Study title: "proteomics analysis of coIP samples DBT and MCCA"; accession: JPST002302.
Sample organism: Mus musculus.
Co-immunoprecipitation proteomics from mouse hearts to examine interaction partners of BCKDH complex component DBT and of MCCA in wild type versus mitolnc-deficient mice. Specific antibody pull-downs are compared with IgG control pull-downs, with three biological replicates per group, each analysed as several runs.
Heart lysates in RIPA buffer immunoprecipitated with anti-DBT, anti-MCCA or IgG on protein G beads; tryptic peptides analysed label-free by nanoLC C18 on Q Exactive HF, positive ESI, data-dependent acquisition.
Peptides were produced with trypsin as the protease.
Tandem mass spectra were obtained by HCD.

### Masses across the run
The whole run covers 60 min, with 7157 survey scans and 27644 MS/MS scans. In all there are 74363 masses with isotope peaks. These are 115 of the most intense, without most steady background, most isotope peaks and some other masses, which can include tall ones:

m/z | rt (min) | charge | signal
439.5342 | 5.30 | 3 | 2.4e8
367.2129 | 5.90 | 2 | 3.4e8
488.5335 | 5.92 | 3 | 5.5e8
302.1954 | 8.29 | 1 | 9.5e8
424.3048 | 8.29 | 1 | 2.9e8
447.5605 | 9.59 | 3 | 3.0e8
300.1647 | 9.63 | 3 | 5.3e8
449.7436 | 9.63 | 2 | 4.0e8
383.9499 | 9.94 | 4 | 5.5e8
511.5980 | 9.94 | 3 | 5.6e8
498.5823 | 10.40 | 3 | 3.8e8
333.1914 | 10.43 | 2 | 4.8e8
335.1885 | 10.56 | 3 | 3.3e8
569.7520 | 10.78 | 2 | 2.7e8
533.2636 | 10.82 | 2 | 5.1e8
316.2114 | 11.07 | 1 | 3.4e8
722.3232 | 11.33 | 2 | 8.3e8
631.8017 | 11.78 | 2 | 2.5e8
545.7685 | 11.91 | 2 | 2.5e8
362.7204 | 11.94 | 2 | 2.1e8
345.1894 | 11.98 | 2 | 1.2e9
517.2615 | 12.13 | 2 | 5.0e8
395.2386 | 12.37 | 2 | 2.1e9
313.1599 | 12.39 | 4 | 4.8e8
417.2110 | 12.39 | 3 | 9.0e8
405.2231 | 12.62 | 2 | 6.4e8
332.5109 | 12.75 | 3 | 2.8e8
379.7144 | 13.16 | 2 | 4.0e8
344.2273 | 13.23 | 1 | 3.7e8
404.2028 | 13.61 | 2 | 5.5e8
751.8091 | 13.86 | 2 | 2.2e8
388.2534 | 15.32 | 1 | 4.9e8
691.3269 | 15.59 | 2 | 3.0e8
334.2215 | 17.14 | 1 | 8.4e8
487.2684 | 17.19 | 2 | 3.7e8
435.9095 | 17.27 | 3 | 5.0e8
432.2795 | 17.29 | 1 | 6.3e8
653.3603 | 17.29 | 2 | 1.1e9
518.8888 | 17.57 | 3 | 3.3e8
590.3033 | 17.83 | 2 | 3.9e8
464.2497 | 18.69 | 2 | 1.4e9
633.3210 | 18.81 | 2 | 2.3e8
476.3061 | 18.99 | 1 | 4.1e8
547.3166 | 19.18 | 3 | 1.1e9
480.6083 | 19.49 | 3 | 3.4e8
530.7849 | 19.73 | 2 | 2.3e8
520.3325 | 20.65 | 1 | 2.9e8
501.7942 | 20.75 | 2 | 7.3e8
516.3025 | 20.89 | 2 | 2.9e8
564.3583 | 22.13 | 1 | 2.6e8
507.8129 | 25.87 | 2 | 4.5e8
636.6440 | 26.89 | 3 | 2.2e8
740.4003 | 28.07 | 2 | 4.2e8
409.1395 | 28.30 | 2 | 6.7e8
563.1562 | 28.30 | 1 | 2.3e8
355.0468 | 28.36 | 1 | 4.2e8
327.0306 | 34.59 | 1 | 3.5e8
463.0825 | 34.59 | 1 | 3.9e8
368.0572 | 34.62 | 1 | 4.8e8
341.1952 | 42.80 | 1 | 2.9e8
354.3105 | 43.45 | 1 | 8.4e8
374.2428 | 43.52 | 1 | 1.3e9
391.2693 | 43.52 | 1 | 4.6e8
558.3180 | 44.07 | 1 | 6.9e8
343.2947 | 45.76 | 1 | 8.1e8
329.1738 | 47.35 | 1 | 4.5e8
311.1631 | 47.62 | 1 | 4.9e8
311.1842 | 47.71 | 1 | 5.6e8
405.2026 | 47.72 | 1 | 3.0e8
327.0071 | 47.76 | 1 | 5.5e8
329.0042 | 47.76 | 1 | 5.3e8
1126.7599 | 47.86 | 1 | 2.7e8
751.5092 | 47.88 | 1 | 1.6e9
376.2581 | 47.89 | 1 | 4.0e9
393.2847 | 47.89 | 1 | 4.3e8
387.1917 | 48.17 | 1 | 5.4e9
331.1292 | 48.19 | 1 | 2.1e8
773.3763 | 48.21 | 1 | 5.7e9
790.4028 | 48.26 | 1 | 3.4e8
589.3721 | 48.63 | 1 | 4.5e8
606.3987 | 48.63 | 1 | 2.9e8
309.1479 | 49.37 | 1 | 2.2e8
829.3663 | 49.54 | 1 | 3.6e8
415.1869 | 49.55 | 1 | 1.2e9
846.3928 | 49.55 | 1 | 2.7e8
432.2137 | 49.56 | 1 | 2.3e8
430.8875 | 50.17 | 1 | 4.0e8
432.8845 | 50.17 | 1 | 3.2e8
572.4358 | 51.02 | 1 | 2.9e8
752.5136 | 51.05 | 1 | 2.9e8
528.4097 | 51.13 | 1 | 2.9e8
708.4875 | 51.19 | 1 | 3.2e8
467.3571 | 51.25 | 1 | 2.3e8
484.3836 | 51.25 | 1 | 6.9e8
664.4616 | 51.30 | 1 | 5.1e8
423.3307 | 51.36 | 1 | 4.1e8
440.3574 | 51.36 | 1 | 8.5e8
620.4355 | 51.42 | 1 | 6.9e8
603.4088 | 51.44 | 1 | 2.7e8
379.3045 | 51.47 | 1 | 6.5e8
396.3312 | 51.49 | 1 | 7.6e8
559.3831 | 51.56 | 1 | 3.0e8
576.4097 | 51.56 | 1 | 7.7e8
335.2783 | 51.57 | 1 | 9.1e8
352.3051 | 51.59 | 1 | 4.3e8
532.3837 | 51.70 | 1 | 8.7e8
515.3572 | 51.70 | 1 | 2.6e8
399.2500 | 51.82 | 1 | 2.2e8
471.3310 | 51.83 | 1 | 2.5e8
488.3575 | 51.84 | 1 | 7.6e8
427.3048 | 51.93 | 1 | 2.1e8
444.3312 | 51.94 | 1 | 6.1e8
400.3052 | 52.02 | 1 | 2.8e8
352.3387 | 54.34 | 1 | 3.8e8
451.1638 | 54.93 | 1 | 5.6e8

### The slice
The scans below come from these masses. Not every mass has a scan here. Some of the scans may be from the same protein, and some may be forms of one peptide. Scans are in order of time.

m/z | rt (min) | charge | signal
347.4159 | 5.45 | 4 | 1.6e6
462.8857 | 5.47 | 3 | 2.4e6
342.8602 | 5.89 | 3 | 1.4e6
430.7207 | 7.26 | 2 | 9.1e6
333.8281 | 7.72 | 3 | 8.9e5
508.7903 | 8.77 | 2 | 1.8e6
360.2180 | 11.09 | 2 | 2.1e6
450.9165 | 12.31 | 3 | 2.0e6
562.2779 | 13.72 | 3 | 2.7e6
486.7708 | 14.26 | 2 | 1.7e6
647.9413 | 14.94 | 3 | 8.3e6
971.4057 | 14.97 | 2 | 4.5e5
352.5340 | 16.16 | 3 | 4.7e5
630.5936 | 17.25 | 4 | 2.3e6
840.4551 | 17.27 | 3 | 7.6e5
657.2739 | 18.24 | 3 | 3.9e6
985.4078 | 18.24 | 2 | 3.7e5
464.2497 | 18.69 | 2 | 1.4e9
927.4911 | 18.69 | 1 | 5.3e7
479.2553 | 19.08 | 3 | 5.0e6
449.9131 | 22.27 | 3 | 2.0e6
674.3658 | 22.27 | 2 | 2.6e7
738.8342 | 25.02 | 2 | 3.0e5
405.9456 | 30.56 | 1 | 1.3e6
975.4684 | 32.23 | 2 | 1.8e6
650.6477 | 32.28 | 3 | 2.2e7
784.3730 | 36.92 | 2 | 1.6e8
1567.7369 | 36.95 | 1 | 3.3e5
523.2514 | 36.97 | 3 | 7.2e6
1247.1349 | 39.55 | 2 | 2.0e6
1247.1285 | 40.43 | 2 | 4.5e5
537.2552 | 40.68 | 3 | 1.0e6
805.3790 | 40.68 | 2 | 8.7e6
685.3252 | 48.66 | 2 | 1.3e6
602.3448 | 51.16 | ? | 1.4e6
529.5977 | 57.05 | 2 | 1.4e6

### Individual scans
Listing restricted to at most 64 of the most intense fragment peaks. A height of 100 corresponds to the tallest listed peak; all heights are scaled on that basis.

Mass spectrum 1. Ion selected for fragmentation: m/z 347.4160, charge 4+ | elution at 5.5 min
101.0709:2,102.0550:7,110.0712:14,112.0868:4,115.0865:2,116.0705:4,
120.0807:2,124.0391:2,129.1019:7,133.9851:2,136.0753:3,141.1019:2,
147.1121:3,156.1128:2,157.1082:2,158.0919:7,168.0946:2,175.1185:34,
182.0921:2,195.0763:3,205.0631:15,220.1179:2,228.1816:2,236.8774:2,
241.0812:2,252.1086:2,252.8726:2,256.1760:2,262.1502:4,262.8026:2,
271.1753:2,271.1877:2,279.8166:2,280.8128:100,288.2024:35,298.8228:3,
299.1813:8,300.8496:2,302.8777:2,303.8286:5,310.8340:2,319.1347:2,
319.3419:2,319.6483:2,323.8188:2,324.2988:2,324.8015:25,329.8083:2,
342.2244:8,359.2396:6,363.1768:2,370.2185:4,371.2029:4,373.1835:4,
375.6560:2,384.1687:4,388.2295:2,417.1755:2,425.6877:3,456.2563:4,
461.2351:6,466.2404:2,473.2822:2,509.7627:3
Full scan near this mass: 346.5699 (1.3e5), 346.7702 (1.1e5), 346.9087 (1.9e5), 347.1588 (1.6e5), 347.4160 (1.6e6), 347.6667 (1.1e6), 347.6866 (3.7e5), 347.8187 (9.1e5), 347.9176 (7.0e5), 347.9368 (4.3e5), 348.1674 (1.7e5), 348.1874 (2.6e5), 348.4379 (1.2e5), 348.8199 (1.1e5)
Labelled peaks: 102.0550 -> immonium E, 110.0712 -> immonium H, 112.0868 -> immonium R-17, 157.1082 -> y1-18, 158.0919 -> y1-17, 175.1185 -> y1, 182.0921 -> b3-17^2, 271.1753 -> y2-17, 288.2024 -> y2, 319.6483 -> b5^2, 359.2396 -> y3, 363.1768 -> b3-17, 375.6560 -> b6-17^2, 384.1687 -> b6^2, 456.2563 -> y4-17, 473.2822 -> y4
What it could be:
- KNHEEEM[+15.9949]NALR | 99%
Protein: Keratin, type I cytoskeletal 14 (KRT14, P02533, Homo sapiens) (or a close relative), a common contaminant

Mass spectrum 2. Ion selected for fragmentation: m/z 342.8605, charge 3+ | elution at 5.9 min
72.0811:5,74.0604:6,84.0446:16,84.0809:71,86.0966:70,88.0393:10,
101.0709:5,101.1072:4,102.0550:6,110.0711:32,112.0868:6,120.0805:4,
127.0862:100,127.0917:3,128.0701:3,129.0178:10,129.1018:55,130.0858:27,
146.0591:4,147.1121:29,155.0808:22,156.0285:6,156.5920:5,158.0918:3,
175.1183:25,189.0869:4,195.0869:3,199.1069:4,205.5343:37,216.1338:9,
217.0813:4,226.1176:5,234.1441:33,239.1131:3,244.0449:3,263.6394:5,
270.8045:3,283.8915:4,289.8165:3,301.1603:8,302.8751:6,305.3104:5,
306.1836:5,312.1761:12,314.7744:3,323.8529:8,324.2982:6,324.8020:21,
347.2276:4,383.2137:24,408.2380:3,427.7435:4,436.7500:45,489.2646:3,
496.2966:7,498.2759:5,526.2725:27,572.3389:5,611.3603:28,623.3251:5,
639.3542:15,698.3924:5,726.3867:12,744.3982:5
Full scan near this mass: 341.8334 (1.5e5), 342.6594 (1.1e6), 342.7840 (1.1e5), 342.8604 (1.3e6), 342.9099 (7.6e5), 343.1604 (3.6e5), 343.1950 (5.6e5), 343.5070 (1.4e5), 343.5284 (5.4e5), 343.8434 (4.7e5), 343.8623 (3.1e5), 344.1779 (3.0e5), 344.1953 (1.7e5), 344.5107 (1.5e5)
Labelled peaks: 74.0604 -> y1^2, 84.0446 -> immonium Q-17, 84.0809 -> immonium K-17, 86.0966 -> immonium L/I, 101.0709 -> immonium Q, 101.1072 -> immonium K, 112.0868 -> immonium R-17, 127.0862 -> a2, 129.1018 -> y1-18, 130.0858 -> y1-17, 147.1121 -> y1, 155.0808 -> b2, 216.1338 -> y2-18, 234.1441 -> y2, 301.1603 -> internal GSR, 323.8529 -> y9^3, 347.2276 -> y3, 408.2380 -> y7^2, 427.7435 -> y8-18^2, 436.7500 -> y8^2, 572.3389 -> y5, 623.3251 -> internal PGSRPQ
What it could be:
- GPGSRPQISK | 99%
Protein: Trinucleotide repeat-containing gene 6A protein (Tnrc6a, Q3UHK8)

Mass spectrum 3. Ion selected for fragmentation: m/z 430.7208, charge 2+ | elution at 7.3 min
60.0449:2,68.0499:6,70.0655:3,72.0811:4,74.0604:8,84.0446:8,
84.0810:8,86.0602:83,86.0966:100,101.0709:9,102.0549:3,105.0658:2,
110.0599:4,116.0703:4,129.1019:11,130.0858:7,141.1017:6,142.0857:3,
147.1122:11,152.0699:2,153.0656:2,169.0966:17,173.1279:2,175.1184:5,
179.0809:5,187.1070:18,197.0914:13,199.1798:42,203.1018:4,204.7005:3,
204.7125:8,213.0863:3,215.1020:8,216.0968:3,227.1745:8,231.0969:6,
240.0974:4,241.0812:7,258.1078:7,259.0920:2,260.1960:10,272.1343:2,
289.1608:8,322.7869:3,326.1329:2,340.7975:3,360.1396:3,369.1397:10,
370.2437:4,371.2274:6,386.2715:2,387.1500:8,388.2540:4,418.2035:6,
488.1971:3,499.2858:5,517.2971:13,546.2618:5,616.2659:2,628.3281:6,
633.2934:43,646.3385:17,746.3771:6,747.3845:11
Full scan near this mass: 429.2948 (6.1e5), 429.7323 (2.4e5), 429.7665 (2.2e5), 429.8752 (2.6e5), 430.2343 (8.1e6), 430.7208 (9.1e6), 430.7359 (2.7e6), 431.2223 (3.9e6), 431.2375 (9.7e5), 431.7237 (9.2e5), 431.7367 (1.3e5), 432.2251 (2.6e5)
Labelled peaks: 74.0604 -> immonium T, 84.0446 -> immonium E-18, 84.0810 -> immonium K-17, 86.0602 -> a1, 86.0966 -> immonium L/I, 101.0709 -> immonium Q, 102.0549 -> immonium E, 129.1019 -> y1-18, 130.0858 -> y1-17, 147.1122 -> y1, 187.1070 -> a2, 197.0914 -> b2-18, 203.1018 -> internal TE-28, 213.0863 -> internal TE-18, 215.1020 -> b2, 231.0969 -> internal TE, 240.0974 -> internal EQ-18, 241.0812 -> internal EE-18, 258.1078 -> internal EQ, 259.0920 -> internal EE, 260.1960 -> y2, 326.1329 -> b3-18, 360.1396 -> internal TEE, 369.1397 -> internal EEQ-18, 370.2437 -> y3-18, 371.2274 -> y3-17, 387.1500 -> internal EEQ, 388.2540 -> y3, 488.1971 -> internal TEEQ, 499.2858 -> y4-18, 517.2971 -> y4, 628.3281 -> y5-18, 646.3385 -> y5, 747.3845 -> y6
What it could be:
- [+42.0106]-ATEEQLK | 90%
Protein: Albumin (ALB, P02769, Bos taurus) (or a close relative), a common contaminant

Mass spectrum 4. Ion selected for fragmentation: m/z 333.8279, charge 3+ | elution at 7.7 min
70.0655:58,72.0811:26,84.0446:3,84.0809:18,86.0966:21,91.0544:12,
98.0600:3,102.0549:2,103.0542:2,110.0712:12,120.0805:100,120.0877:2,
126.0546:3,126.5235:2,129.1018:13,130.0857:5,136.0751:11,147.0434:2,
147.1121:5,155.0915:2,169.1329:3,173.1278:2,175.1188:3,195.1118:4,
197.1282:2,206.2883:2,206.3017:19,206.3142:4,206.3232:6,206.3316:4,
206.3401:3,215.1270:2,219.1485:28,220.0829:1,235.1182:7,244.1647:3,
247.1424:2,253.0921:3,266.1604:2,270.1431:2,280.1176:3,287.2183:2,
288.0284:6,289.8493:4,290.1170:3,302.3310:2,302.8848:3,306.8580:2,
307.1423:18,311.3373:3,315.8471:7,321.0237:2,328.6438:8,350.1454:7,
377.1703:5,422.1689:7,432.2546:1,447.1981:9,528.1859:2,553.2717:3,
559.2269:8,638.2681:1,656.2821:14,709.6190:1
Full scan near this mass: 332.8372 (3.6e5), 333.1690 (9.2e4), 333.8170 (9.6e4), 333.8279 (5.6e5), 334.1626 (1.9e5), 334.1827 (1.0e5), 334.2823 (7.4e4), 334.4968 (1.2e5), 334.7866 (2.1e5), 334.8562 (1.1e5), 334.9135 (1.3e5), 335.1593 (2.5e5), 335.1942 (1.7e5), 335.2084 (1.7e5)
Labelled peaks: 70.0655 -> immonium P, 72.0811 -> immonium V, 84.0809 -> immonium K-17, 110.0712 -> immonium H, 120.0805 -> immonium F, 129.1018 -> y1-18, 130.0857 -> y1-17, 147.1121 -> y1, 169.1329 -> internal VP-28, 195.1118 -> internal PP, 197.1282 -> internal VP, 219.1485 -> a2, 235.1182 -> internal PH, 247.1424 -> b2, 253.0921 -> internal HD, 280.1176 -> y4^2, 290.1170 -> y2-17, 307.1423 -> y2, 328.6438 -> y5^2, 350.1454 -> internal PHD, 377.1703 -> y6^2, 422.1689 -> y3, 447.1981 -> internal PPHD, 559.2269 -> y4, 638.2681 -> y5-18, 656.2821 -> y5
What it could be:
- FVPPHDC[+57.0215]K | 99%
Protein: Kinesin-like protein KIF1C (Kif1c, O35071)

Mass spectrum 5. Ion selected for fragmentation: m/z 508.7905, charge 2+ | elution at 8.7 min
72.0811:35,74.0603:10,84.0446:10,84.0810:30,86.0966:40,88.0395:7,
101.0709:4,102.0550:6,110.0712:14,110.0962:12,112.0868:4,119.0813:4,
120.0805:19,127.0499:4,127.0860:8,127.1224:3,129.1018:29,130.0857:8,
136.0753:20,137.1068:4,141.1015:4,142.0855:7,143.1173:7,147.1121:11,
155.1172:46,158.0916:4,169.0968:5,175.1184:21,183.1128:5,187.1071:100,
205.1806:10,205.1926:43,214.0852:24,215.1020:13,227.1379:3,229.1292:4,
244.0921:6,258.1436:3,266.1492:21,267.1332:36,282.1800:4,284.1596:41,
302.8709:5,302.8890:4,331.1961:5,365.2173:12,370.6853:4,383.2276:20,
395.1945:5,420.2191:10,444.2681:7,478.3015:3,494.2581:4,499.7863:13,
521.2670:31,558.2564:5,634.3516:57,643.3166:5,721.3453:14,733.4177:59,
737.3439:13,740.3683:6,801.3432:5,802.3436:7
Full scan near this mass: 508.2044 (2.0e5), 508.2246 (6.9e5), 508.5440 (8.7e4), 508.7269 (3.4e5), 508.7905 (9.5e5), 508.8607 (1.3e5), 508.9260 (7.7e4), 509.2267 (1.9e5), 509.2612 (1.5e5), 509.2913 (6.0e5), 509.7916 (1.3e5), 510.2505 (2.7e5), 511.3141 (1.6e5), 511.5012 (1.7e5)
Labelled peaks: 72.0811 -> immonium V, 84.0446 -> immonium E-18, 84.0810 -> immonium K-17, 86.0966 -> immonium L/I, 102.0550 -> immonium E, 127.1224 -> a1, 129.1018 -> y1-18, 130.0857 -> y1-17, 147.1121 -> y1, 155.1172 -> b1, 266.1492 -> b2-18, 267.1332 -> b2-17, 284.1596 -> b2, 365.2173 -> b3-18, 370.6853 -> b6-17^2, 383.2276 -> b3, 478.3015 -> b4-18, 499.7863 -> precursor-18^2, 521.2670 -> y4, 634.3516 -> y5, 733.4177 -> y6, 740.3683 -> b6-17
What it could be:
- [+26.0157]-KEVLNM[+15.9949]LK | 75%
Protein: Golgi apparatus protein 1 (Glg1, Q61543), if the peptide is right

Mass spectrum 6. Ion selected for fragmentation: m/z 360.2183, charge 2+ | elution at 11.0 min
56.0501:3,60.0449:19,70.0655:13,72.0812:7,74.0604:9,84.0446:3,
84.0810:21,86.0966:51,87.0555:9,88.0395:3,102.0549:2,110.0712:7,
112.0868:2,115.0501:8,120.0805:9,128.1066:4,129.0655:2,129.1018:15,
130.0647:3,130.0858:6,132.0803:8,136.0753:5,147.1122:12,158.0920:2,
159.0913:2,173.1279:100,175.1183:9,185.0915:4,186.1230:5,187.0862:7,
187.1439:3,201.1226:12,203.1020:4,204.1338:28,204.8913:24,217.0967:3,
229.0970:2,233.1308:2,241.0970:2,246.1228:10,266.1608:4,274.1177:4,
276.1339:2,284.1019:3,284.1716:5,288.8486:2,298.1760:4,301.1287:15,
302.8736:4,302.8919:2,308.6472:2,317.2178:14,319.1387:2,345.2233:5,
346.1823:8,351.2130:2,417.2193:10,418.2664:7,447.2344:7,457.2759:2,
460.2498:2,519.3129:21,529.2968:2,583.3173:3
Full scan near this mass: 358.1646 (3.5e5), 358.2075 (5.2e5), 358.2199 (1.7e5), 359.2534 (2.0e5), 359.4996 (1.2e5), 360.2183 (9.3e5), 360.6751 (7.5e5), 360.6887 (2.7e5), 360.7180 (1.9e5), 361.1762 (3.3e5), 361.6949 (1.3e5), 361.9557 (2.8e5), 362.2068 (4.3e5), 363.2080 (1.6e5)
Labelled peaks: 60.0449 -> a1, 74.0604 -> immonium T, 84.0810 -> immonium K-17, 86.0966 -> immonium L/I, 129.1018 -> y1-18, 130.0858 -> y1-17, 147.1122 -> y1, 173.1279 -> a2, 185.0915 -> internal TT-18, 186.1230 -> y2-18, 201.1226 -> b2, 203.1020 -> internal TT, 204.1338 -> y2, 317.2178 -> y3, 351.2130 -> precursor-18^2, 418.2664 -> y4, 519.3129 -> y5
What it could be:
- SLTTLGK | 95%
Protein: Kinesin-like protein KIF1C (Kif1c, O35071) (or a close relative)

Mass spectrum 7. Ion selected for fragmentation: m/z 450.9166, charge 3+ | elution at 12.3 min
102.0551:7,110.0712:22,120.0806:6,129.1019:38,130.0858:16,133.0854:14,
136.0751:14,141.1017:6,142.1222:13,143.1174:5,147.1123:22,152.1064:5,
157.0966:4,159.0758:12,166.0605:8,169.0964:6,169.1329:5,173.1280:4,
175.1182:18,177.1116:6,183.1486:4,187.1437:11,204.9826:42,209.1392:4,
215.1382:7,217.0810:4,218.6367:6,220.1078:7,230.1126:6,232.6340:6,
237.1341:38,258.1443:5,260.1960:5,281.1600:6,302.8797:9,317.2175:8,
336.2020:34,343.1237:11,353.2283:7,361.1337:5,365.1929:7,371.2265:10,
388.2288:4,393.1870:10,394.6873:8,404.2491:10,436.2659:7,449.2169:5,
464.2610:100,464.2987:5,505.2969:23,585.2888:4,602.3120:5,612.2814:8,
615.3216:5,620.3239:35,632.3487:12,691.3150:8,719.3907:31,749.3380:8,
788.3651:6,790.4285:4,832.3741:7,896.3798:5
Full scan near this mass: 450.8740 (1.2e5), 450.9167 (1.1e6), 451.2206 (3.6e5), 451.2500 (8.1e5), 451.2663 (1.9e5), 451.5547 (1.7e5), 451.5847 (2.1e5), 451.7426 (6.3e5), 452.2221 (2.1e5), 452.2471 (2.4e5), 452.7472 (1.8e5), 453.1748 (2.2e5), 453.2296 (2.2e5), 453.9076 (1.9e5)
Labelled peaks: 110.0712 -> immonium H, 129.1019 -> y1-18, 130.0858 -> y1-17, 141.1017 -> internal PA-28, 147.1123 -> y1, 169.0964 -> internal PA, 209.1392 -> a2, 217.0810 -> internal DT, 232.6340 -> b4^2, 237.1341 -> b2, 258.1443 -> internal SGI, 260.1960 -> y2, 281.1600 -> b5^2, 317.2175 -> y3, 336.2020 -> b3, 361.1337 -> internal DTSG, 365.1929 -> internal HVQ, 404.2491 -> y4, 436.2659 -> a4, 464.2610 -> b4, 505.2969 -> y5, 602.3120 -> y6-18, 615.3216 -> b6-17, 620.3239 -> y6, 632.3487 -> b6, 719.3907 -> y7, 790.4285 -> y8
What it could be:
- VHVQPAVDTSGIK | 99%
Protein: Filamin-C (Flnc, Q8VHX6)

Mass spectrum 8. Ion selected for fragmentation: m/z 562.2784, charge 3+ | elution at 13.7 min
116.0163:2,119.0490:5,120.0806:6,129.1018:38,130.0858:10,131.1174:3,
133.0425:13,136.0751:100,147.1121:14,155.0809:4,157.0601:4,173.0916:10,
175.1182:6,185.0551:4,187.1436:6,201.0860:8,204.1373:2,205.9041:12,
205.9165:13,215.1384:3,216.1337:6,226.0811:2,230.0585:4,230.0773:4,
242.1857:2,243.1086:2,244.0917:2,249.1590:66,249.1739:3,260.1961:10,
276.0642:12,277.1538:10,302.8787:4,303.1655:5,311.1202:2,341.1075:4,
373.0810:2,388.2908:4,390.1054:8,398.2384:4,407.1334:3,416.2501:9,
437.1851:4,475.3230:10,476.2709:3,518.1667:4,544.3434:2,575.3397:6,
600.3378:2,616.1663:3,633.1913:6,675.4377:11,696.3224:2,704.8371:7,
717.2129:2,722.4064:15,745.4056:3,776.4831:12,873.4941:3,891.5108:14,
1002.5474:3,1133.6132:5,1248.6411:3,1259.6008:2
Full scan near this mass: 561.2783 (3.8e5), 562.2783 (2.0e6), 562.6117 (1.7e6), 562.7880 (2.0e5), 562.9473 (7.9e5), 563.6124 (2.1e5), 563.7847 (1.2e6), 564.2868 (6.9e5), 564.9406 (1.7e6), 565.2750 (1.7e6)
Labelled peaks: 129.1018 -> y1-18, 130.0858 -> y1-17, 133.0425 -> immonium C(cam), 136.0751 -> immonium Y, 147.1121 -> y1, 187.1436 -> internal TI-28, 215.1384 -> internal TI, 216.1337 -> internal SK, 230.0773 -> internal DN, 242.1857 -> y2-18, 243.1086 -> internal NQ, 244.0917 -> internal QD, 249.1590 -> a2, 260.1961 -> y2, 276.0642 -> internal C[+57.0215]D, 277.1538 -> b2, 303.1655 -> internal SSK, 388.2908 -> y3, 390.1054 -> internal C[+57.0215]DN, 416.2501 -> internal ISSK, 437.1851 -> b3, 475.3230 -> y4, 518.1667 -> internal C[+57.0215]DNQ, 544.3434 -> y5-18, 675.4377 -> y6, 696.3224 -> y12-17^2, 704.8371 -> y12^2, 776.4831 -> y7, 873.4941 -> y8-18, 891.5108 -> y8, 1002.5474 -> y9-17, 1133.6132 -> y10, 1248.6411 -> y11
What it could be:
- YIC[+57.0215]DNQDTISSKLK | 99%
Protein: Albumin (ALB, P02769, Bos taurus), a common contaminant

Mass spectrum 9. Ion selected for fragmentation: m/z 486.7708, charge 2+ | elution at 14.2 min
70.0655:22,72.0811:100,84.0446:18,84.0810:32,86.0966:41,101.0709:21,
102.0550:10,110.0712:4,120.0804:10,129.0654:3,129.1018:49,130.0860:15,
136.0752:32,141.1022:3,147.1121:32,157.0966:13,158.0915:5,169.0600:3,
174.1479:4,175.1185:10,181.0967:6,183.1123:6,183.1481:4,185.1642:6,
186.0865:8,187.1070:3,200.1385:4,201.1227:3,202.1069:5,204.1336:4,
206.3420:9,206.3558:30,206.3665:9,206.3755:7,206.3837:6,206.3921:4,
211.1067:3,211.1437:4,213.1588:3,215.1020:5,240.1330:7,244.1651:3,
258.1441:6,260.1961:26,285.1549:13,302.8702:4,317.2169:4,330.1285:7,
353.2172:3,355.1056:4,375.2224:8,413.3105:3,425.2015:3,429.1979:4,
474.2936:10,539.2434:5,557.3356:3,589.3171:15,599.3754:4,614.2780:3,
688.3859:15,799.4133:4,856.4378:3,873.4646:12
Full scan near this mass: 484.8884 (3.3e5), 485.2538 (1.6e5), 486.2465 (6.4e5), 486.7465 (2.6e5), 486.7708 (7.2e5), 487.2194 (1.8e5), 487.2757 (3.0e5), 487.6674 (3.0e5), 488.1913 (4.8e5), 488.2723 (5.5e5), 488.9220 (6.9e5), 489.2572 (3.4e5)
Labelled peaks: 72.0811 -> immonium V, 84.0446 -> immonium Q-17, 84.0810 -> immonium K-17, 86.0966 -> immonium L/I, 101.0709 -> immonium Q, 129.1018 -> a2, 130.0860 -> y1-17, 147.1121 -> y1, 157.0966 -> b2, 158.0915 -> internal GQ-28, 186.0865 -> internal GQ, 187.1070 -> internal VD-28, 215.1020 -> internal VD, 260.1961 -> y2, 285.1549 -> b3, 330.1285 -> internal DVD, 375.2224 -> y3, 429.1979 -> internal VDVD, 474.2936 -> y4, 589.3171 -> y5, 688.3859 -> y6, 799.4133 -> y7-17, 856.4378 -> y8-17, 873.4646 -> y8
What it could be:
- VGQVDVDIK | 99%
Protein: Kinesin-like protein KIF1C (Kif1c, O35071)

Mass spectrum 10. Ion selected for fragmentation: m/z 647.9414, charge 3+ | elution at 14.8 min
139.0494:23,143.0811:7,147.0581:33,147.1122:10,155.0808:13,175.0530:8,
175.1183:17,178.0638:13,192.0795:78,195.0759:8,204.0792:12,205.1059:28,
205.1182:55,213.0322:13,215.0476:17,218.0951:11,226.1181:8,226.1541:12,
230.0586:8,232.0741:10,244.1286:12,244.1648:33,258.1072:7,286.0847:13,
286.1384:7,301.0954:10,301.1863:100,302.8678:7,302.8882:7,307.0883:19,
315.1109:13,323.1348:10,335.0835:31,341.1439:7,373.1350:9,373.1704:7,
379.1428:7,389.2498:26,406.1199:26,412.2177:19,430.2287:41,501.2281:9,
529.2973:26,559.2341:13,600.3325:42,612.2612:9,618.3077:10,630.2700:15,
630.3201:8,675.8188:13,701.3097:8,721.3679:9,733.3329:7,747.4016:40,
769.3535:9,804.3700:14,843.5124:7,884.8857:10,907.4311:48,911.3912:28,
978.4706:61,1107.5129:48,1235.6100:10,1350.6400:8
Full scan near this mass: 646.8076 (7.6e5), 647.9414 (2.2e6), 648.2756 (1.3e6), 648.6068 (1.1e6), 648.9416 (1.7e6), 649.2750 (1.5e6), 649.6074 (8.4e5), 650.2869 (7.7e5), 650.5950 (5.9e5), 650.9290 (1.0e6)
Labelled peaks: 143.0811 -> internal AA, 147.0581 -> a1, 147.1122 -> y1, 155.0808 -> internal GP, 204.0792 -> internal C[+57.0215]A-28, 226.1541 -> y2-18, 232.0741 -> internal C[+57.0215]A, 244.1286 -> internal DK, 244.1648 -> y2, 258.1072 -> internal AAD, 286.1384 -> internal VEG, 301.1863 -> y3, 307.0883 -> a2, 335.0835 -> b2, 373.1350 -> internal AADD, 373.1704 -> internal DKE, 379.1428 -> internal AC[+57.0215]F, 406.1199 -> b3, 412.2177 -> y4-18, 430.2287 -> y4, 529.2973 -> y5, 600.3325 -> y6, 618.3077 -> y11^2, 675.8188 -> y12^2, 733.3329 -> y13^2, 747.4016 -> y7, 804.3700 -> y15^2, 907.4311 -> y8, 978.4706 -> y9, 1107.5129 -> y10, 1235.6100 -> y11, 1350.6400 -> y12
What it could be:
- C[+71.0371]C[+57.0215]AADDKEAC[+57.0215]FAVEGPK | 90%
Protein: Albumin (ALB, P02769, Bos taurus), a common contaminant

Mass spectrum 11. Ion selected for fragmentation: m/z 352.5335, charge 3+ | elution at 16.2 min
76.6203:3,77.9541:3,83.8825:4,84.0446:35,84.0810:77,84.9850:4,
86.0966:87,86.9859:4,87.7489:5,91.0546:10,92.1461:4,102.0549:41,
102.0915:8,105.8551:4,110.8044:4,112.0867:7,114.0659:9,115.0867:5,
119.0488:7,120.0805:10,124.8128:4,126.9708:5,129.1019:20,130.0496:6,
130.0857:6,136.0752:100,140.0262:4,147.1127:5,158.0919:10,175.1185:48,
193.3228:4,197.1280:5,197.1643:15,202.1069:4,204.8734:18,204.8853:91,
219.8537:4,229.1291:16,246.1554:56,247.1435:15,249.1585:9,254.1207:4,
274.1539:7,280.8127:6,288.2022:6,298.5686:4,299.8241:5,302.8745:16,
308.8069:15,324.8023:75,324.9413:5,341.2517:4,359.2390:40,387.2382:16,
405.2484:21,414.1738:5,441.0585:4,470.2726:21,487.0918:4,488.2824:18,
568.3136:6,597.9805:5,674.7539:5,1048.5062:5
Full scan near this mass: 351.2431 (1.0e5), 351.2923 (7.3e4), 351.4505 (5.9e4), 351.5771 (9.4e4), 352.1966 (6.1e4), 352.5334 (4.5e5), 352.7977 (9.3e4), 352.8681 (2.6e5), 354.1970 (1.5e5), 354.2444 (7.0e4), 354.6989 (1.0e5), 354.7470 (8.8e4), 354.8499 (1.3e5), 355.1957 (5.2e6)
Labelled peaks: 84.0446 -> immonium E-18, 84.0810 -> immonium K-17, 86.0966 -> immonium L/I, 102.0549 -> immonium E, 112.0867 -> immonium R-17, 136.0752 -> immonium Y, 158.0919 -> y1-17, 175.1185 -> y1, 229.1291 -> y2-17, 246.1554 -> y2, 274.1539 -> b2-18, 359.2390 -> y3, 387.2382 -> b3-18, 405.2484 -> b3, 470.2726 -> y4-18, 488.2824 -> y4, 568.3136 -> b4
What it could be:
- KYLYEIAR | 95%
Protein: Albumin (ALB, P02769, Bos taurus), a common contaminant

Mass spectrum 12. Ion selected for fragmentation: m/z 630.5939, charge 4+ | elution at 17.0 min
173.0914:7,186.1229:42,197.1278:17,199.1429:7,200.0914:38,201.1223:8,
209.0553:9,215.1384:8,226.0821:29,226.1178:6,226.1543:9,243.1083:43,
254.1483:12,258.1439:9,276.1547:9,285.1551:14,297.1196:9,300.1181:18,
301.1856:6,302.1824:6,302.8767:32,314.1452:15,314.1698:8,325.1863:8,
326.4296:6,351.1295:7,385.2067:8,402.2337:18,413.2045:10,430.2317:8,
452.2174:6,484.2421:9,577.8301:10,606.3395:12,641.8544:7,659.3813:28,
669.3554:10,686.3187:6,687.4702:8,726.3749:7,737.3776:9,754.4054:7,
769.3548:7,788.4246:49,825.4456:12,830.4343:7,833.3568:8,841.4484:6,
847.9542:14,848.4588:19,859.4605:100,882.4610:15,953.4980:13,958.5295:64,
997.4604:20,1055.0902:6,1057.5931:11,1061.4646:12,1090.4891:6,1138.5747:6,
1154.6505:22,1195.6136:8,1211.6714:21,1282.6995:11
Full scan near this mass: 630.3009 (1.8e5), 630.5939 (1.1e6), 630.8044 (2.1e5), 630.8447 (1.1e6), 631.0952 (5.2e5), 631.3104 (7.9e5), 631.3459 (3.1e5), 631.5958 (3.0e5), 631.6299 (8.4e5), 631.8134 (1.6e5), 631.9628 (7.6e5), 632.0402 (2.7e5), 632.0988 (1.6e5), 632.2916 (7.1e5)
Labelled peaks: 186.1229 -> internal GK, 197.1278 -> internal PV, 199.1429 -> internal VV, 226.1178 -> internal AGP, 226.1543 -> internal KP, 243.1083 -> internal NQ, 254.1483 -> internal GPV, 285.1551 -> b3, 300.1181 -> internal PSD, 314.1452 -> internal NQA, 325.1863 -> internal AGPV, 385.2067 -> y4-17, 402.2337 -> y4, 413.2045 -> internal PSDL, 430.2317 -> y8^2, 484.2421 -> internal PSDLA, 577.8301 -> y11^2, 606.3395 -> y12^2, 641.8544 -> y13^2, 659.3813 -> y6, 788.4246 -> y7, 841.4484 -> y8-18, 847.9542 -> y17^2, 848.4588 -> y17^2+i, 859.4605 -> y8, 958.5295 -> y9, 1057.5931 -> y10, 1154.6505 -> y11, 1211.6714 -> y12, 1282.6995 -> y13
What it could be:
- AVNQAGVGKPSDLAGPVVAETRPGTK | 90%
Protein: Myomesin-1 (Myom1, Q62234)

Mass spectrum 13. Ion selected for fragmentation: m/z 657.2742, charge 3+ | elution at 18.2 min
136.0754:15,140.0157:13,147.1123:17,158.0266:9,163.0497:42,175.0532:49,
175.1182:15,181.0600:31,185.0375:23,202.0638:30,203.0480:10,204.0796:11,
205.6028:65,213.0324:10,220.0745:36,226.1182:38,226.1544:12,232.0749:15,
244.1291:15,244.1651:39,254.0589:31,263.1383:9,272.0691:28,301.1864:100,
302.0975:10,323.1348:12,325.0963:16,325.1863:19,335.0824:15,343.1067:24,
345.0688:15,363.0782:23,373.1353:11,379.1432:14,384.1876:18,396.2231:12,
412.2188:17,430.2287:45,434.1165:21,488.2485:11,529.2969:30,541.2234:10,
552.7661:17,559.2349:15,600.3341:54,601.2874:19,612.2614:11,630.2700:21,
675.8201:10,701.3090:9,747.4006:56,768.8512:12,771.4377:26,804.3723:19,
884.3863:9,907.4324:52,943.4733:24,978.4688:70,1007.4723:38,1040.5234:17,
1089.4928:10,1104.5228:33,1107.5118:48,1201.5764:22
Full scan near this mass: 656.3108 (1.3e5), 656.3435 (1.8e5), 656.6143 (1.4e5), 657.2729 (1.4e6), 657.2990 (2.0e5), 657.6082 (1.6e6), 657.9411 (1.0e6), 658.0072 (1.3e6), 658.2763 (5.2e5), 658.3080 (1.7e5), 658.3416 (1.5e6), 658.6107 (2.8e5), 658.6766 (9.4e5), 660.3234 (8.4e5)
Compared with scan 10, this peptide measures about 28.00 Da heavier. The peaks in common include scan 10's y5, y6, y7, y8, y9, y10, y12^2 and y15^2. Shifted by that mass: that scan's b2 to 363.0782, b3 to 434.1165.
Labelled peaks: 147.1123 -> y1, 175.0532 -> a1, 203.0480 -> b1, 204.0796 -> internal C[+57.0215]A-28, 226.1544 -> y2-18, 232.0749 -> internal C[+57.0215]A, 244.1291 -> internal DK, 244.1651 -> y2, 301.1864 -> y3, 302.0975 -> internal ADD, 335.0824 -> a2, 345.0688 -> b2-18, 363.0782 -> b2, 373.1353 -> internal AADD, 379.1432 -> internal AC[+57.0215]F, 412.2188 -> y4-18, 430.2287 -> y4, 434.1165 -> b3, 529.2969 -> y5, 600.3341 -> y6, 675.8201 -> y12^2, 747.4006 -> y7, 768.8512 -> y14^2, 804.3723 -> y15^2, 884.3863 -> y16^2, 907.4324 -> y8, 978.4688 -> y9, 1089.4928 -> y10-18, 1107.5118 -> y10
What it could be:
- [+42.0106]-C[+57.0215]C[+57.0215]AADDKEAC[+57.0215]FAVEGPK | 90%
Protein: Albumin (ALB, P02769, Bos taurus), a common contaminant

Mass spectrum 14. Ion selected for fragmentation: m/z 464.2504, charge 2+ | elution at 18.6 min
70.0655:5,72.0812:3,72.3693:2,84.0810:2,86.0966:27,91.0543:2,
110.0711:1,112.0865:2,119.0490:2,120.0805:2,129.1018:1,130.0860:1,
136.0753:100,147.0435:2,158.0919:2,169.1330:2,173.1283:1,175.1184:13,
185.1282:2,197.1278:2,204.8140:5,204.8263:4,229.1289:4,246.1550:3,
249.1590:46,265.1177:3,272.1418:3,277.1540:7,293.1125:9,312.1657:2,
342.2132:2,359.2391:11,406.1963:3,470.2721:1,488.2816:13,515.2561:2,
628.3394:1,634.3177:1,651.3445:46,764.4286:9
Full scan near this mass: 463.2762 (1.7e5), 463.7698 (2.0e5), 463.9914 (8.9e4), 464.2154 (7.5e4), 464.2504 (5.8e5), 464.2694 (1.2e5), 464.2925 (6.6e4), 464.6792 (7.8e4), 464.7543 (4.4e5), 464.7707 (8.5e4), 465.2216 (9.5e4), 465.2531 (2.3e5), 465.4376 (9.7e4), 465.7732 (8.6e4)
Relative to scan 11, the neutral mass is about 128.09 Da lighter. Recurring here: scan 11's y1, y2, y3 and y4. Moved by the same mass: scan 11's b3 to 277.1540 (b2 here).
Labelled peaks: 86.0966 -> immonium L/I, 112.0865 -> immonium R-17, 136.0753 -> immonium Y, 158.0919 -> y1-17, 175.1184 -> y1, 185.1282 -> internal IA, 229.1289 -> y2-17, 246.1550 -> y2, 249.1590 -> a2, 265.1177 -> internal YE-28, 277.1540 -> b2, 293.1125 -> internal YE, 342.2132 -> y3-17, 359.2391 -> y3, 406.1963 -> internal LYE, 470.2721 -> y4-18, 488.2816 -> y4, 634.3177 -> y5-17, 651.3445 -> y5, 764.4286 -> y6
What it could be:
- YLYEIAR | 99%
Protein: Albumin (ALB, P02769, Bos taurus), a common contaminant

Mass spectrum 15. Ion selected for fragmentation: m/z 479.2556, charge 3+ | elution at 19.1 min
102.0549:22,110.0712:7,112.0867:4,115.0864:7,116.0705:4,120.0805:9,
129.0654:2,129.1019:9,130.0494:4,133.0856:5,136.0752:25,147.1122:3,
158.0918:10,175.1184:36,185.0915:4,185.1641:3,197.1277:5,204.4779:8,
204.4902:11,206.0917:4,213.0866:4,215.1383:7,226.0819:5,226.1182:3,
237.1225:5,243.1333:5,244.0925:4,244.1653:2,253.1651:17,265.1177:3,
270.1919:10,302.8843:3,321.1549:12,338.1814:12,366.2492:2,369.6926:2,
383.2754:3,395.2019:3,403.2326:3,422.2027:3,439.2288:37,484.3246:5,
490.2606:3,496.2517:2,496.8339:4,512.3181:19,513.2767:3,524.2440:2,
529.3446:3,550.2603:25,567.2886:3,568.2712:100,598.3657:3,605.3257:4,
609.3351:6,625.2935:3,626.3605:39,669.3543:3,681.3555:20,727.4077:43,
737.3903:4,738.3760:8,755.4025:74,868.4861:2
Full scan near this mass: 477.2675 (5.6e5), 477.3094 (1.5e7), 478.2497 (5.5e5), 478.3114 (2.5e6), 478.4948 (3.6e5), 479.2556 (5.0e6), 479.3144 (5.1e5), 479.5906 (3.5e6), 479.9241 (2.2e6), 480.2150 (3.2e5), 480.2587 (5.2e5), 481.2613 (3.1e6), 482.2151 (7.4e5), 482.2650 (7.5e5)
Labelled peaks: 102.0549 -> a1, 112.0867 -> immonium R-17, 158.0918 -> y1-17, 175.1184 -> y1, 185.0915 -> internal SP, 215.1383 -> internal LE-28, 226.0819 -> b2-18, 243.1333 -> internal LE, 244.0925 -> b2, 369.6926 -> y7-17^2, 439.2288 -> internal NLNP, 550.2603 -> b5-18, 568.2712 -> b5, 609.3351 -> y6-17, 626.3605 -> y6, 681.3555 -> b6, 737.3903 -> y7-18, 738.3760 -> y7-17, 755.4025 -> y7, 868.4861 -> y8
What it could be:
- ENLNPLESPPAVR | 70%
- ENLNLPESPPAVR | 5%

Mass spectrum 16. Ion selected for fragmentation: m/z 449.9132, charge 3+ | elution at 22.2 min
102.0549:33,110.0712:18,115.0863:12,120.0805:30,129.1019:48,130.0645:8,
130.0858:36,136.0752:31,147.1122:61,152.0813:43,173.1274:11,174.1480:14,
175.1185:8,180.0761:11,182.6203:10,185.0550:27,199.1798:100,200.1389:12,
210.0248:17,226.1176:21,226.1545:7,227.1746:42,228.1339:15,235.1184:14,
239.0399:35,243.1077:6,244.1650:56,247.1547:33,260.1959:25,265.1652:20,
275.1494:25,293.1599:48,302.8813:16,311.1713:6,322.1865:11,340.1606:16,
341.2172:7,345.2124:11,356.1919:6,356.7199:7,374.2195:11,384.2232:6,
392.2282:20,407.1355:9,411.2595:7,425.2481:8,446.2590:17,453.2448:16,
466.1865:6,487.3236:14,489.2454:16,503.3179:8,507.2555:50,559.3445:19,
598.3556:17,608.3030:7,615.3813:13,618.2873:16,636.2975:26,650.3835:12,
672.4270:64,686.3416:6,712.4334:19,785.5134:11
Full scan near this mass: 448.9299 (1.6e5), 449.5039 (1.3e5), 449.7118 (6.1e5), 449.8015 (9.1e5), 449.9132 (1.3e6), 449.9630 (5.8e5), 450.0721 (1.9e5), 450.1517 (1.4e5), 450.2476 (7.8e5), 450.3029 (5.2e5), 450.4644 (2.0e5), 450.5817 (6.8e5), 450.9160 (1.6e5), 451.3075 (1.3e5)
Labelled peaks: 102.0549 -> immonium E, 110.0712 -> immonium H, 129.1019 -> y1-18, 130.0858 -> y1-17, 147.1122 -> y1, 152.0813 -> a1, 180.0761 -> b1, 199.1798 -> internal LI-28, 200.1389 -> internal NL-28, 226.1176 -> internal PQ, 227.1746 -> internal LI, 228.1339 -> internal NL, 243.1077 -> internal QN, 244.1650 -> y4^2, 260.1959 -> y2, 265.1652 -> a2, 275.1494 -> b2-18, 293.1599 -> b2, 340.1606 -> internal PQN, 341.2172 -> internal NLI, 356.1919 -> internal QNL, 356.7199 -> y6^2, 374.2195 -> b3-18, 392.2282 -> b3, 453.2448 -> internal PQNL, 487.3236 -> y4, 489.2454 -> b4-18, 507.2555 -> b4, 598.3556 -> y5-17, 608.3030 -> a5, 615.3813 -> y5, 618.2873 -> b5-18, 636.2975 -> b5, 712.4334 -> y6
What it could be:
- [+42.0106]-HLVDEPQNLIK | 85%
Protein: Albumin (ALB, P02769, Bos taurus), a common contaminant

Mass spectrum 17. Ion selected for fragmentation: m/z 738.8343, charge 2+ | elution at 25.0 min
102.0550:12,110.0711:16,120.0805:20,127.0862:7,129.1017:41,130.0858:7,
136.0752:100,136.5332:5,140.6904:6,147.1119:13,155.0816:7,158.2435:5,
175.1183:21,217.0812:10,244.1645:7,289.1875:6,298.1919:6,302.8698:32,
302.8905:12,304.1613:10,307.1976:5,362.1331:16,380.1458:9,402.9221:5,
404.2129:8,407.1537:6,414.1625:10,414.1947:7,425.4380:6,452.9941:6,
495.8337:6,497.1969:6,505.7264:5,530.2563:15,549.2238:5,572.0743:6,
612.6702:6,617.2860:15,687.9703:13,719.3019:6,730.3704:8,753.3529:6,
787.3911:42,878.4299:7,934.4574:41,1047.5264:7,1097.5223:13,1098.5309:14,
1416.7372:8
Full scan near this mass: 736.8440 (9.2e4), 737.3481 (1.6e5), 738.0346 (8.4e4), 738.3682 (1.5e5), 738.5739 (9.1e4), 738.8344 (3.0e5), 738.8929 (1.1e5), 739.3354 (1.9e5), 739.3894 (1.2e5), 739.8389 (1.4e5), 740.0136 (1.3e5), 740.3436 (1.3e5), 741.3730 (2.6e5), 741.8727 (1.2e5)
Labelled peaks: 102.0550 -> a1, 120.0805 -> immonium F, 136.0752 -> immonium Y, 175.1183 -> y1, 217.0812 -> b2, 304.1613 -> y2, 362.1331 -> b3-18, 380.1458 -> b3, 414.1625 -> internal SYY, 530.2563 -> y4, 617.2860 -> y5, 730.3704 -> y6, 787.3911 -> y7, 934.4574 -> y8, 1097.5223 -> y9, 1098.5309 -> y9+i
What it could be:
- ESYYFGLSPEER | 99%
Protein: OTU domain-containing protein 4 (Otud4, B2RRE7)

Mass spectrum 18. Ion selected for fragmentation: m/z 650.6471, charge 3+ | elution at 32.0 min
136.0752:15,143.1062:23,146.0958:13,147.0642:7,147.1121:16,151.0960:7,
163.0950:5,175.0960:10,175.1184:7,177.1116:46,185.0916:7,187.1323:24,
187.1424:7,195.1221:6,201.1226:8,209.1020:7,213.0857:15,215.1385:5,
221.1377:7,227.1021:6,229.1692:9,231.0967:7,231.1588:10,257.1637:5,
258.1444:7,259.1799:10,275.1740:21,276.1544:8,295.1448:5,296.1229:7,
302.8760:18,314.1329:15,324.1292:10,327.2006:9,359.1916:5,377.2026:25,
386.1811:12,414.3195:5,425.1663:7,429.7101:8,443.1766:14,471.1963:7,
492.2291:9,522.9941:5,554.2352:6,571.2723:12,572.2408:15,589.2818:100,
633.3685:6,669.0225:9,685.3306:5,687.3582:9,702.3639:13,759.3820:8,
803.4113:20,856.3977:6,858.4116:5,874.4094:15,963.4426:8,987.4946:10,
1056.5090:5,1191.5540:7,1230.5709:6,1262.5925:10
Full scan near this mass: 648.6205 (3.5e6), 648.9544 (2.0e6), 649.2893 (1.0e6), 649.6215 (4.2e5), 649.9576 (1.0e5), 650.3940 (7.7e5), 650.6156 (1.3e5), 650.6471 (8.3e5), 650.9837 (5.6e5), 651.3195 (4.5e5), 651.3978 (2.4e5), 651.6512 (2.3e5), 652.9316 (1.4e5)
Labelled peaks: 147.1121 -> y1, 185.0916 -> internal PD-28, 187.1424 -> internal TL-28, 209.1020 -> internal HA, 213.0857 -> internal PD, 215.1385 -> internal TL, 231.0967 -> internal TE, 258.1444 -> y2-18, 275.1740 -> a2, 276.1544 -> y2, 295.1448 -> y5^2, 296.1229 -> internal PDT-18, 314.1329 -> internal PDT, 324.1292 -> internal HAD, 359.1916 -> y3-18, 377.2026 -> y3, 386.1811 -> internal TFH, 443.1766 -> internal PDTE, 471.1963 -> internal FHAD, 492.2291 -> y4, 571.2723 -> y5-18, 589.2818 -> y5, 702.3639 -> y6, 759.3820 -> b6, 803.4113 -> y7, 856.3977 -> b7-18, 874.4094 -> b7, 963.4426 -> y8, 987.4946 -> b8, 1191.5540 -> y10, 1262.5925 -> y11
What it could be:
- [+42.0106]-LFTFHADIC[+57.0215]TLPDTEK | 85%
Protein: Albumin (ALB, P02769, Bos taurus), a common contaminant

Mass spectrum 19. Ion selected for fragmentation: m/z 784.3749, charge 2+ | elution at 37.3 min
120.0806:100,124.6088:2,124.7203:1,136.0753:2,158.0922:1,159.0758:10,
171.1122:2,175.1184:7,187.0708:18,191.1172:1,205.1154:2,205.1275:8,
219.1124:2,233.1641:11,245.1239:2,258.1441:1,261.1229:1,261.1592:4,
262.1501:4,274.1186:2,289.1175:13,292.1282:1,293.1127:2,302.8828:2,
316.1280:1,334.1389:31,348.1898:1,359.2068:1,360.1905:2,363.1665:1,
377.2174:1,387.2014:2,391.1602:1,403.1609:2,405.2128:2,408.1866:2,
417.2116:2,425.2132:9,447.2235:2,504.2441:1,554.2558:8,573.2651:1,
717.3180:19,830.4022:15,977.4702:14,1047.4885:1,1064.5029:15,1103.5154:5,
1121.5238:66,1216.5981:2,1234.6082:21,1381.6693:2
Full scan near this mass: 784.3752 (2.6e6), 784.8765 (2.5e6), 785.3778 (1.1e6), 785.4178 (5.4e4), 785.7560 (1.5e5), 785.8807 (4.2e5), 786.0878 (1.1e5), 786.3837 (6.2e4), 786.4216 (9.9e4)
Labelled peaks: 120.0806 -> immonium F, 136.0753 -> immonium Y, 158.0922 -> y1-17, 159.0758 -> a2, 171.1122 -> internal LG, 175.1184 -> y1, 187.0708 -> b2, 191.1172 -> internal AF-28, 219.1124 -> internal AF, 233.1641 -> internal FL-28, 245.1239 -> y2-17, 258.1441 -> internal LGS, 261.1592 -> internal FL, 262.1501 -> y2, 274.1186 -> internal GSF-18, 292.1282 -> internal GSF, 293.1127 -> internal YE, 316.1280 -> b3-18, 334.1389 -> b3, 348.1898 -> internal SFL, 405.2128 -> internal FLGS, 408.1866 -> y3-17, 425.2132 -> y3, 447.2235 -> b4, 504.2441 -> b5, 554.2558 -> y4, 573.2651 -> b6-18, 717.3180 -> y5, 830.4022 -> y6, 977.4702 -> y7, 1064.5029 -> y8, 1103.5154 -> y9-18, 1121.5238 -> y9, 1216.5981 -> y10-18, 1234.6082 -> y10, 1381.6693 -> y11
What it could be:
- DAFLGSFLYEYSR | 99%
Protein: Albumin (ALB, P02769, Bos taurus), a common contaminant

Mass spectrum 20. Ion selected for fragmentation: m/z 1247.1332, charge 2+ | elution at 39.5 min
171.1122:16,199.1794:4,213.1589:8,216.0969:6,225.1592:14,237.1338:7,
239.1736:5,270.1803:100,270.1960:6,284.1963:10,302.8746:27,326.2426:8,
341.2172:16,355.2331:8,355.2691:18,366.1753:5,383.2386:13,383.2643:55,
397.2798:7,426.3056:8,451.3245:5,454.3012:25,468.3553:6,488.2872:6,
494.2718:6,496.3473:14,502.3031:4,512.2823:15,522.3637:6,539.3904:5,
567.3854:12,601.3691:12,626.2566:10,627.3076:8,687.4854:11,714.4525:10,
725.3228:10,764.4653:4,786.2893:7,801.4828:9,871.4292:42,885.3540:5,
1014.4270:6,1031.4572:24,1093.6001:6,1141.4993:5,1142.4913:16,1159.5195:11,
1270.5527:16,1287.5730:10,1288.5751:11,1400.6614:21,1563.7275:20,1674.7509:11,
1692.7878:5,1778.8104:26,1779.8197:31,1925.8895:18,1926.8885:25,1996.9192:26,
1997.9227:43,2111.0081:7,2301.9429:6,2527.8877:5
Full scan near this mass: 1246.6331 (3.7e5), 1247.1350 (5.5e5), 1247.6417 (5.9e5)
Labelled peaks: 171.1122 -> b2, 213.1589 -> internal LV, 216.0969 -> internal SQ, 237.1338 -> internal HV, 270.1803 -> b3, 326.2426 -> internal LVL, 355.2691 -> a4, 366.1753 -> internal EHV, 383.2386 -> y3, 383.2643 -> b4, 397.2798 -> internal VLIA, 468.3553 -> a5, 494.2718 -> y4-18, 496.3473 -> b5, 512.2823 -> y4, 539.3904 -> a6, 567.3854 -> b6, 626.2566 -> internal PFDEH, 627.3076 -> y5, 714.4525 -> b7, 725.3228 -> internal PFDEHV, 801.4828 -> b8, 871.4292 -> y7, 1014.4270 -> y8-17, 1031.4572 -> y8, 1141.4993 -> y9-18, 1142.4913 -> y9-17, 1159.5195 -> y9, 1270.5527 -> y10-17, 1287.5730 -> y10, 1288.5751 -> y10+i, 1400.6614 -> y11, 1563.7275 -> y12, 1674.7509 -> y13-17, 1778.8104 -> y14, 1779.8197 -> y14+i, 1925.8895 -> y15, 1926.8885 -> y15+i, 1996.9192 -> y16, 1997.9227 -> y16+i
What it could be:
- GLVLIAFSQYLQQC[+57.0215]PFDEHVK at M+1 | 90%
Protein: Albumin (ALB, P02769, Bos taurus), a common contaminant

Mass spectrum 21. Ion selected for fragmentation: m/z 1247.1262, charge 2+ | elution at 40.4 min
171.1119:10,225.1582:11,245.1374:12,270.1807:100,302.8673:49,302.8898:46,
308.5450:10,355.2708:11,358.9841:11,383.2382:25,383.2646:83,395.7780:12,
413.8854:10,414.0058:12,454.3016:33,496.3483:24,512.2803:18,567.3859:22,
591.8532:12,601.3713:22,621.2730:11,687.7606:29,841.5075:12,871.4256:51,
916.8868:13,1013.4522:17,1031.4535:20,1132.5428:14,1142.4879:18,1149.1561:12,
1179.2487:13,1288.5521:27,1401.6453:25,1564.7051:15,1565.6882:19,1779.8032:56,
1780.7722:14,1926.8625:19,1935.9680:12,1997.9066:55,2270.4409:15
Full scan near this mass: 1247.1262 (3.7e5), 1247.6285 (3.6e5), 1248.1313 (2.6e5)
Labelled peaks: 171.1119 -> b2, 270.1807 -> b3, 355.2708 -> a4, 383.2382 -> y3, 383.2646 -> b4, 496.3483 -> b5, 512.2803 -> y4, 567.3859 -> b6, 871.4256 -> y7, 1013.4522 -> y8-18, 1031.4535 -> y8, 1142.4879 -> y9-17, 1288.5521 -> y10, 1401.6453 -> y11, 1564.7051 -> y12, 1779.8032 -> y14, 1926.8625 -> y15, 1997.9066 -> y16
What it could be:
- GLVLIAFSQYLQ[+0.9840]QC[+57.0215]PFDEHVK | 80%
- GLVLIAFSQYLQQ[+0.9840]C[+57.0215]PFDEHVK | 15%
Protein: Albumin (ALB, P02769, Bos taurus), a common contaminant

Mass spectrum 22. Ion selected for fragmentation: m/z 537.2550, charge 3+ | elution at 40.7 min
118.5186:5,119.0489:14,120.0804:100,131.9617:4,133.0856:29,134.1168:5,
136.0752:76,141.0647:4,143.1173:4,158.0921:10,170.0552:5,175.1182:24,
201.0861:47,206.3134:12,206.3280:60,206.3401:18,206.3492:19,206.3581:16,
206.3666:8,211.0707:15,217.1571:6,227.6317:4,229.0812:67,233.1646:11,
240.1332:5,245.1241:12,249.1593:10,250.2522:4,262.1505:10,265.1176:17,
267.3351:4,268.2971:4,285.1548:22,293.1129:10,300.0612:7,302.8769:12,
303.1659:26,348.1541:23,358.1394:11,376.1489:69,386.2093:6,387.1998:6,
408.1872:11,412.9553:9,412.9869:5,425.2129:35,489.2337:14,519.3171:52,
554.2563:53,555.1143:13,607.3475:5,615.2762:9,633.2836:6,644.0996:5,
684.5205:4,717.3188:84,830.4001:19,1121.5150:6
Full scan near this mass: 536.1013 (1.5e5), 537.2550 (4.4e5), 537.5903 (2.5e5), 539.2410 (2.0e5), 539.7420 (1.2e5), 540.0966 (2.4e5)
Relative to scan 19, this peptide measures about 42.01 Da heavier. The peaks in common include scan 19's y1, y2, y3, y4, y5, y6 and y9. Moved by the same mass: scan 19's b2 to 229.0812, b3 to 376.1489, b4 to 489.2337.
Labelled peaks: 120.0804 -> immonium F, 136.0752 -> immonium Y, 158.0921 -> y1-17, 175.1182 -> y1, 201.0861 -> a2, 211.0707 -> b2-18, 229.0812 -> b2, 245.1241 -> y2-17, 262.1505 -> y2, 265.1176 -> internal YE-28, 293.1129 -> internal YE, 348.1541 -> a3, 358.1394 -> b3-18, 376.1489 -> b3, 408.1872 -> y3-17, 425.2129 -> y3, 489.2337 -> b4, 554.2563 -> y4, 615.2762 -> b6-18, 633.2836 -> b6, 717.3188 -> y5, 830.4001 -> y6, 1121.5150 -> y9
What it could be:
- [+42.0106]-DAFLGSFLYEYSR | 85%
Protein: Albumin (ALB, P02769, Bos taurus), a common contaminant

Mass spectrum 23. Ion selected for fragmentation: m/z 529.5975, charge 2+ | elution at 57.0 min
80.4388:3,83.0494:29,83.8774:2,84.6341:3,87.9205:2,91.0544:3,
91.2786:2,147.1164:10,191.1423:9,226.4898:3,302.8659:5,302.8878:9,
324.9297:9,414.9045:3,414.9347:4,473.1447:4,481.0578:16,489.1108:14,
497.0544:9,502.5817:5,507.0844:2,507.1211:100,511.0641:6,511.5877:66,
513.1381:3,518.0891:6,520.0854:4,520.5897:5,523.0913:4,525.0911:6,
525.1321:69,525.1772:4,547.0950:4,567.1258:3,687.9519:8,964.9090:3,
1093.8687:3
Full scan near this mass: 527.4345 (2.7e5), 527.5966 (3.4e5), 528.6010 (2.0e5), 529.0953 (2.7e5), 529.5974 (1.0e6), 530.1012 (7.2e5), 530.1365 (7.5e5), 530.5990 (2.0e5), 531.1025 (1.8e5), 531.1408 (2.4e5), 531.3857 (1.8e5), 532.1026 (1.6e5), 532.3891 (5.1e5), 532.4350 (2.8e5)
Labelled peaks: no ion series assigned
What it could be: none found

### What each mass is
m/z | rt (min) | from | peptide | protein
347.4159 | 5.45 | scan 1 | KNHEEEM[+15.9949]NALR | KRT14 of Homo sapiens (or a close relative), a contaminant
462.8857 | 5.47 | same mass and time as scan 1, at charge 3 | KNHEEEM[+15.9949]NALR | KRT14 of Homo sapiens (or a close relative), a contaminant
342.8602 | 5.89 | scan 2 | GPGSRPQISK | Tnrc6a
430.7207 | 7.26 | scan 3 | [+42.0106]-ATEEQLK | ALB of Bos taurus (or a close relative), a contaminant
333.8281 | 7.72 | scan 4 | FVPPHDC[+57.0215]K | Kif1c
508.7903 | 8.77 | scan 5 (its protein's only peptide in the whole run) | [+26.0157]-KEVLNM[+15.9949]LK (uncertain) | Glg1, if the peptide is right (rests on one peptide)
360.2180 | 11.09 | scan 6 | SLTTLGK | Kif1c (or a close relative)
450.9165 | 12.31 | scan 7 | VHVQPAVDTSGIK | Flnc
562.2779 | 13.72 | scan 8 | YIC[+57.0215]DNQDTISSKLK | ALB of Bos taurus, a contaminant
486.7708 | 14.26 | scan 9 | VGQVDVDIK | Kif1c
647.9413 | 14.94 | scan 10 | C[+71.0371]C[+57.0215]AADDKEAC[+57.0215]FAVEGPK | ALB of Bos taurus, a contaminant
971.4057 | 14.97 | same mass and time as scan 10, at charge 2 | C[+71.0371]C[+57.0215]AADDKEAC[+57.0215]FAVEGPK | ALB of Bos taurus, a contaminant
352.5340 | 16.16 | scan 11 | KYLYEIAR | ALB of Bos taurus, a contaminant
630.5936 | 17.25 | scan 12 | AVNQAGVGKPSDLAGPVVAETRPGTK | Myom1
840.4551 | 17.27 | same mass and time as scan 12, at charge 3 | AVNQAGVGKPSDLAGPVVAETRPGTK | Myom1
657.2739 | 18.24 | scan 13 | [+42.0106]-C[+57.0215]C[+57.0215]AADDKEAC[+57.0215]FAVEGPK | ALB of Bos taurus, a contaminant
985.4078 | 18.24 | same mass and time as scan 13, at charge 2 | [+42.0106]-C[+57.0215]C[+57.0215]AADDKEAC[+57.0215]FAVEGPK | ALB of Bos taurus, a contaminant
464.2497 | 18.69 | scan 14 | YLYEIAR | ALB of Bos taurus, a contaminant
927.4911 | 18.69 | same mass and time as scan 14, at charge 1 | YLYEIAR | ALB of Bos taurus, a contaminant
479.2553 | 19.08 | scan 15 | ENLNPLESPPAVR (uncertain) | -
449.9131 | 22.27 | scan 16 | [+42.0106]-HLVDEPQNLIK | ALB of Bos taurus, a contaminant
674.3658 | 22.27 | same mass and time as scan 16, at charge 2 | [+42.0106]-HLVDEPQNLIK | ALB of Bos taurus, a contaminant
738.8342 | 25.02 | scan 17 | ESYYFGLSPEER | Otud4
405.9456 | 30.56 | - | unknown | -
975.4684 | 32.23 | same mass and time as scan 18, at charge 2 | [+42.0106]-LFTFHADIC[+57.0215]TLPDTEK | ALB of Bos taurus, a contaminant
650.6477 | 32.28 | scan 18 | [+42.0106]-LFTFHADIC[+57.0215]TLPDTEK | ALB of Bos taurus, a contaminant
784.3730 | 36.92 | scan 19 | DAFLGSFLYEYSR | ALB of Bos taurus, a contaminant
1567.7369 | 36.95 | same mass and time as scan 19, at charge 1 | DAFLGSFLYEYSR | ALB of Bos taurus, a contaminant
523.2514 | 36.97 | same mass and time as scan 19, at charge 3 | DAFLGSFLYEYSR | ALB of Bos taurus, a contaminant
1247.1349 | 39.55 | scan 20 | GLVLIAFSQYLQQC[+57.0215]PFDEHVK at M+1 | ALB of Bos taurus, a contaminant
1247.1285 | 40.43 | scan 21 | GLVLIAFSQYLQ[+0.9840]QC[+57.0215]PFDEHVK (site uncertain) | ALB of Bos taurus, a contaminant
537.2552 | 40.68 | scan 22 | [+42.0106]-DAFLGSFLYEYSR | ALB of Bos taurus, a contaminant
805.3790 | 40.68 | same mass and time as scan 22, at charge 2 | [+42.0106]-DAFLGSFLYEYSR | ALB of Bos taurus, a contaminant
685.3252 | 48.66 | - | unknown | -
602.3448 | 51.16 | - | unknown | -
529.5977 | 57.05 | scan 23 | unknown | -

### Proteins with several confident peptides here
- Scans 3, 8, 10, 11, 13, 14, 16, 18, 19, 20, 21 and 22: 9 peptides of Albumin (ALB, P02769, Bos taurus), a common contaminant. These scans cover residues 45-65, 160-167, 286-299, 347-359, 402-412, 529-544, 562-568 and 581-597 of its 607 residues. 1 of the peptides could also come from a close relative.
- Scans 4, 6 and 9: 3 peptides of Kinesin-like protein KIF1C (Kif1c, O35071). These scans cover residues 274-280, 525-533 and 968-975 of its 1100 residues. 1 of the peptides could also come from a close relative.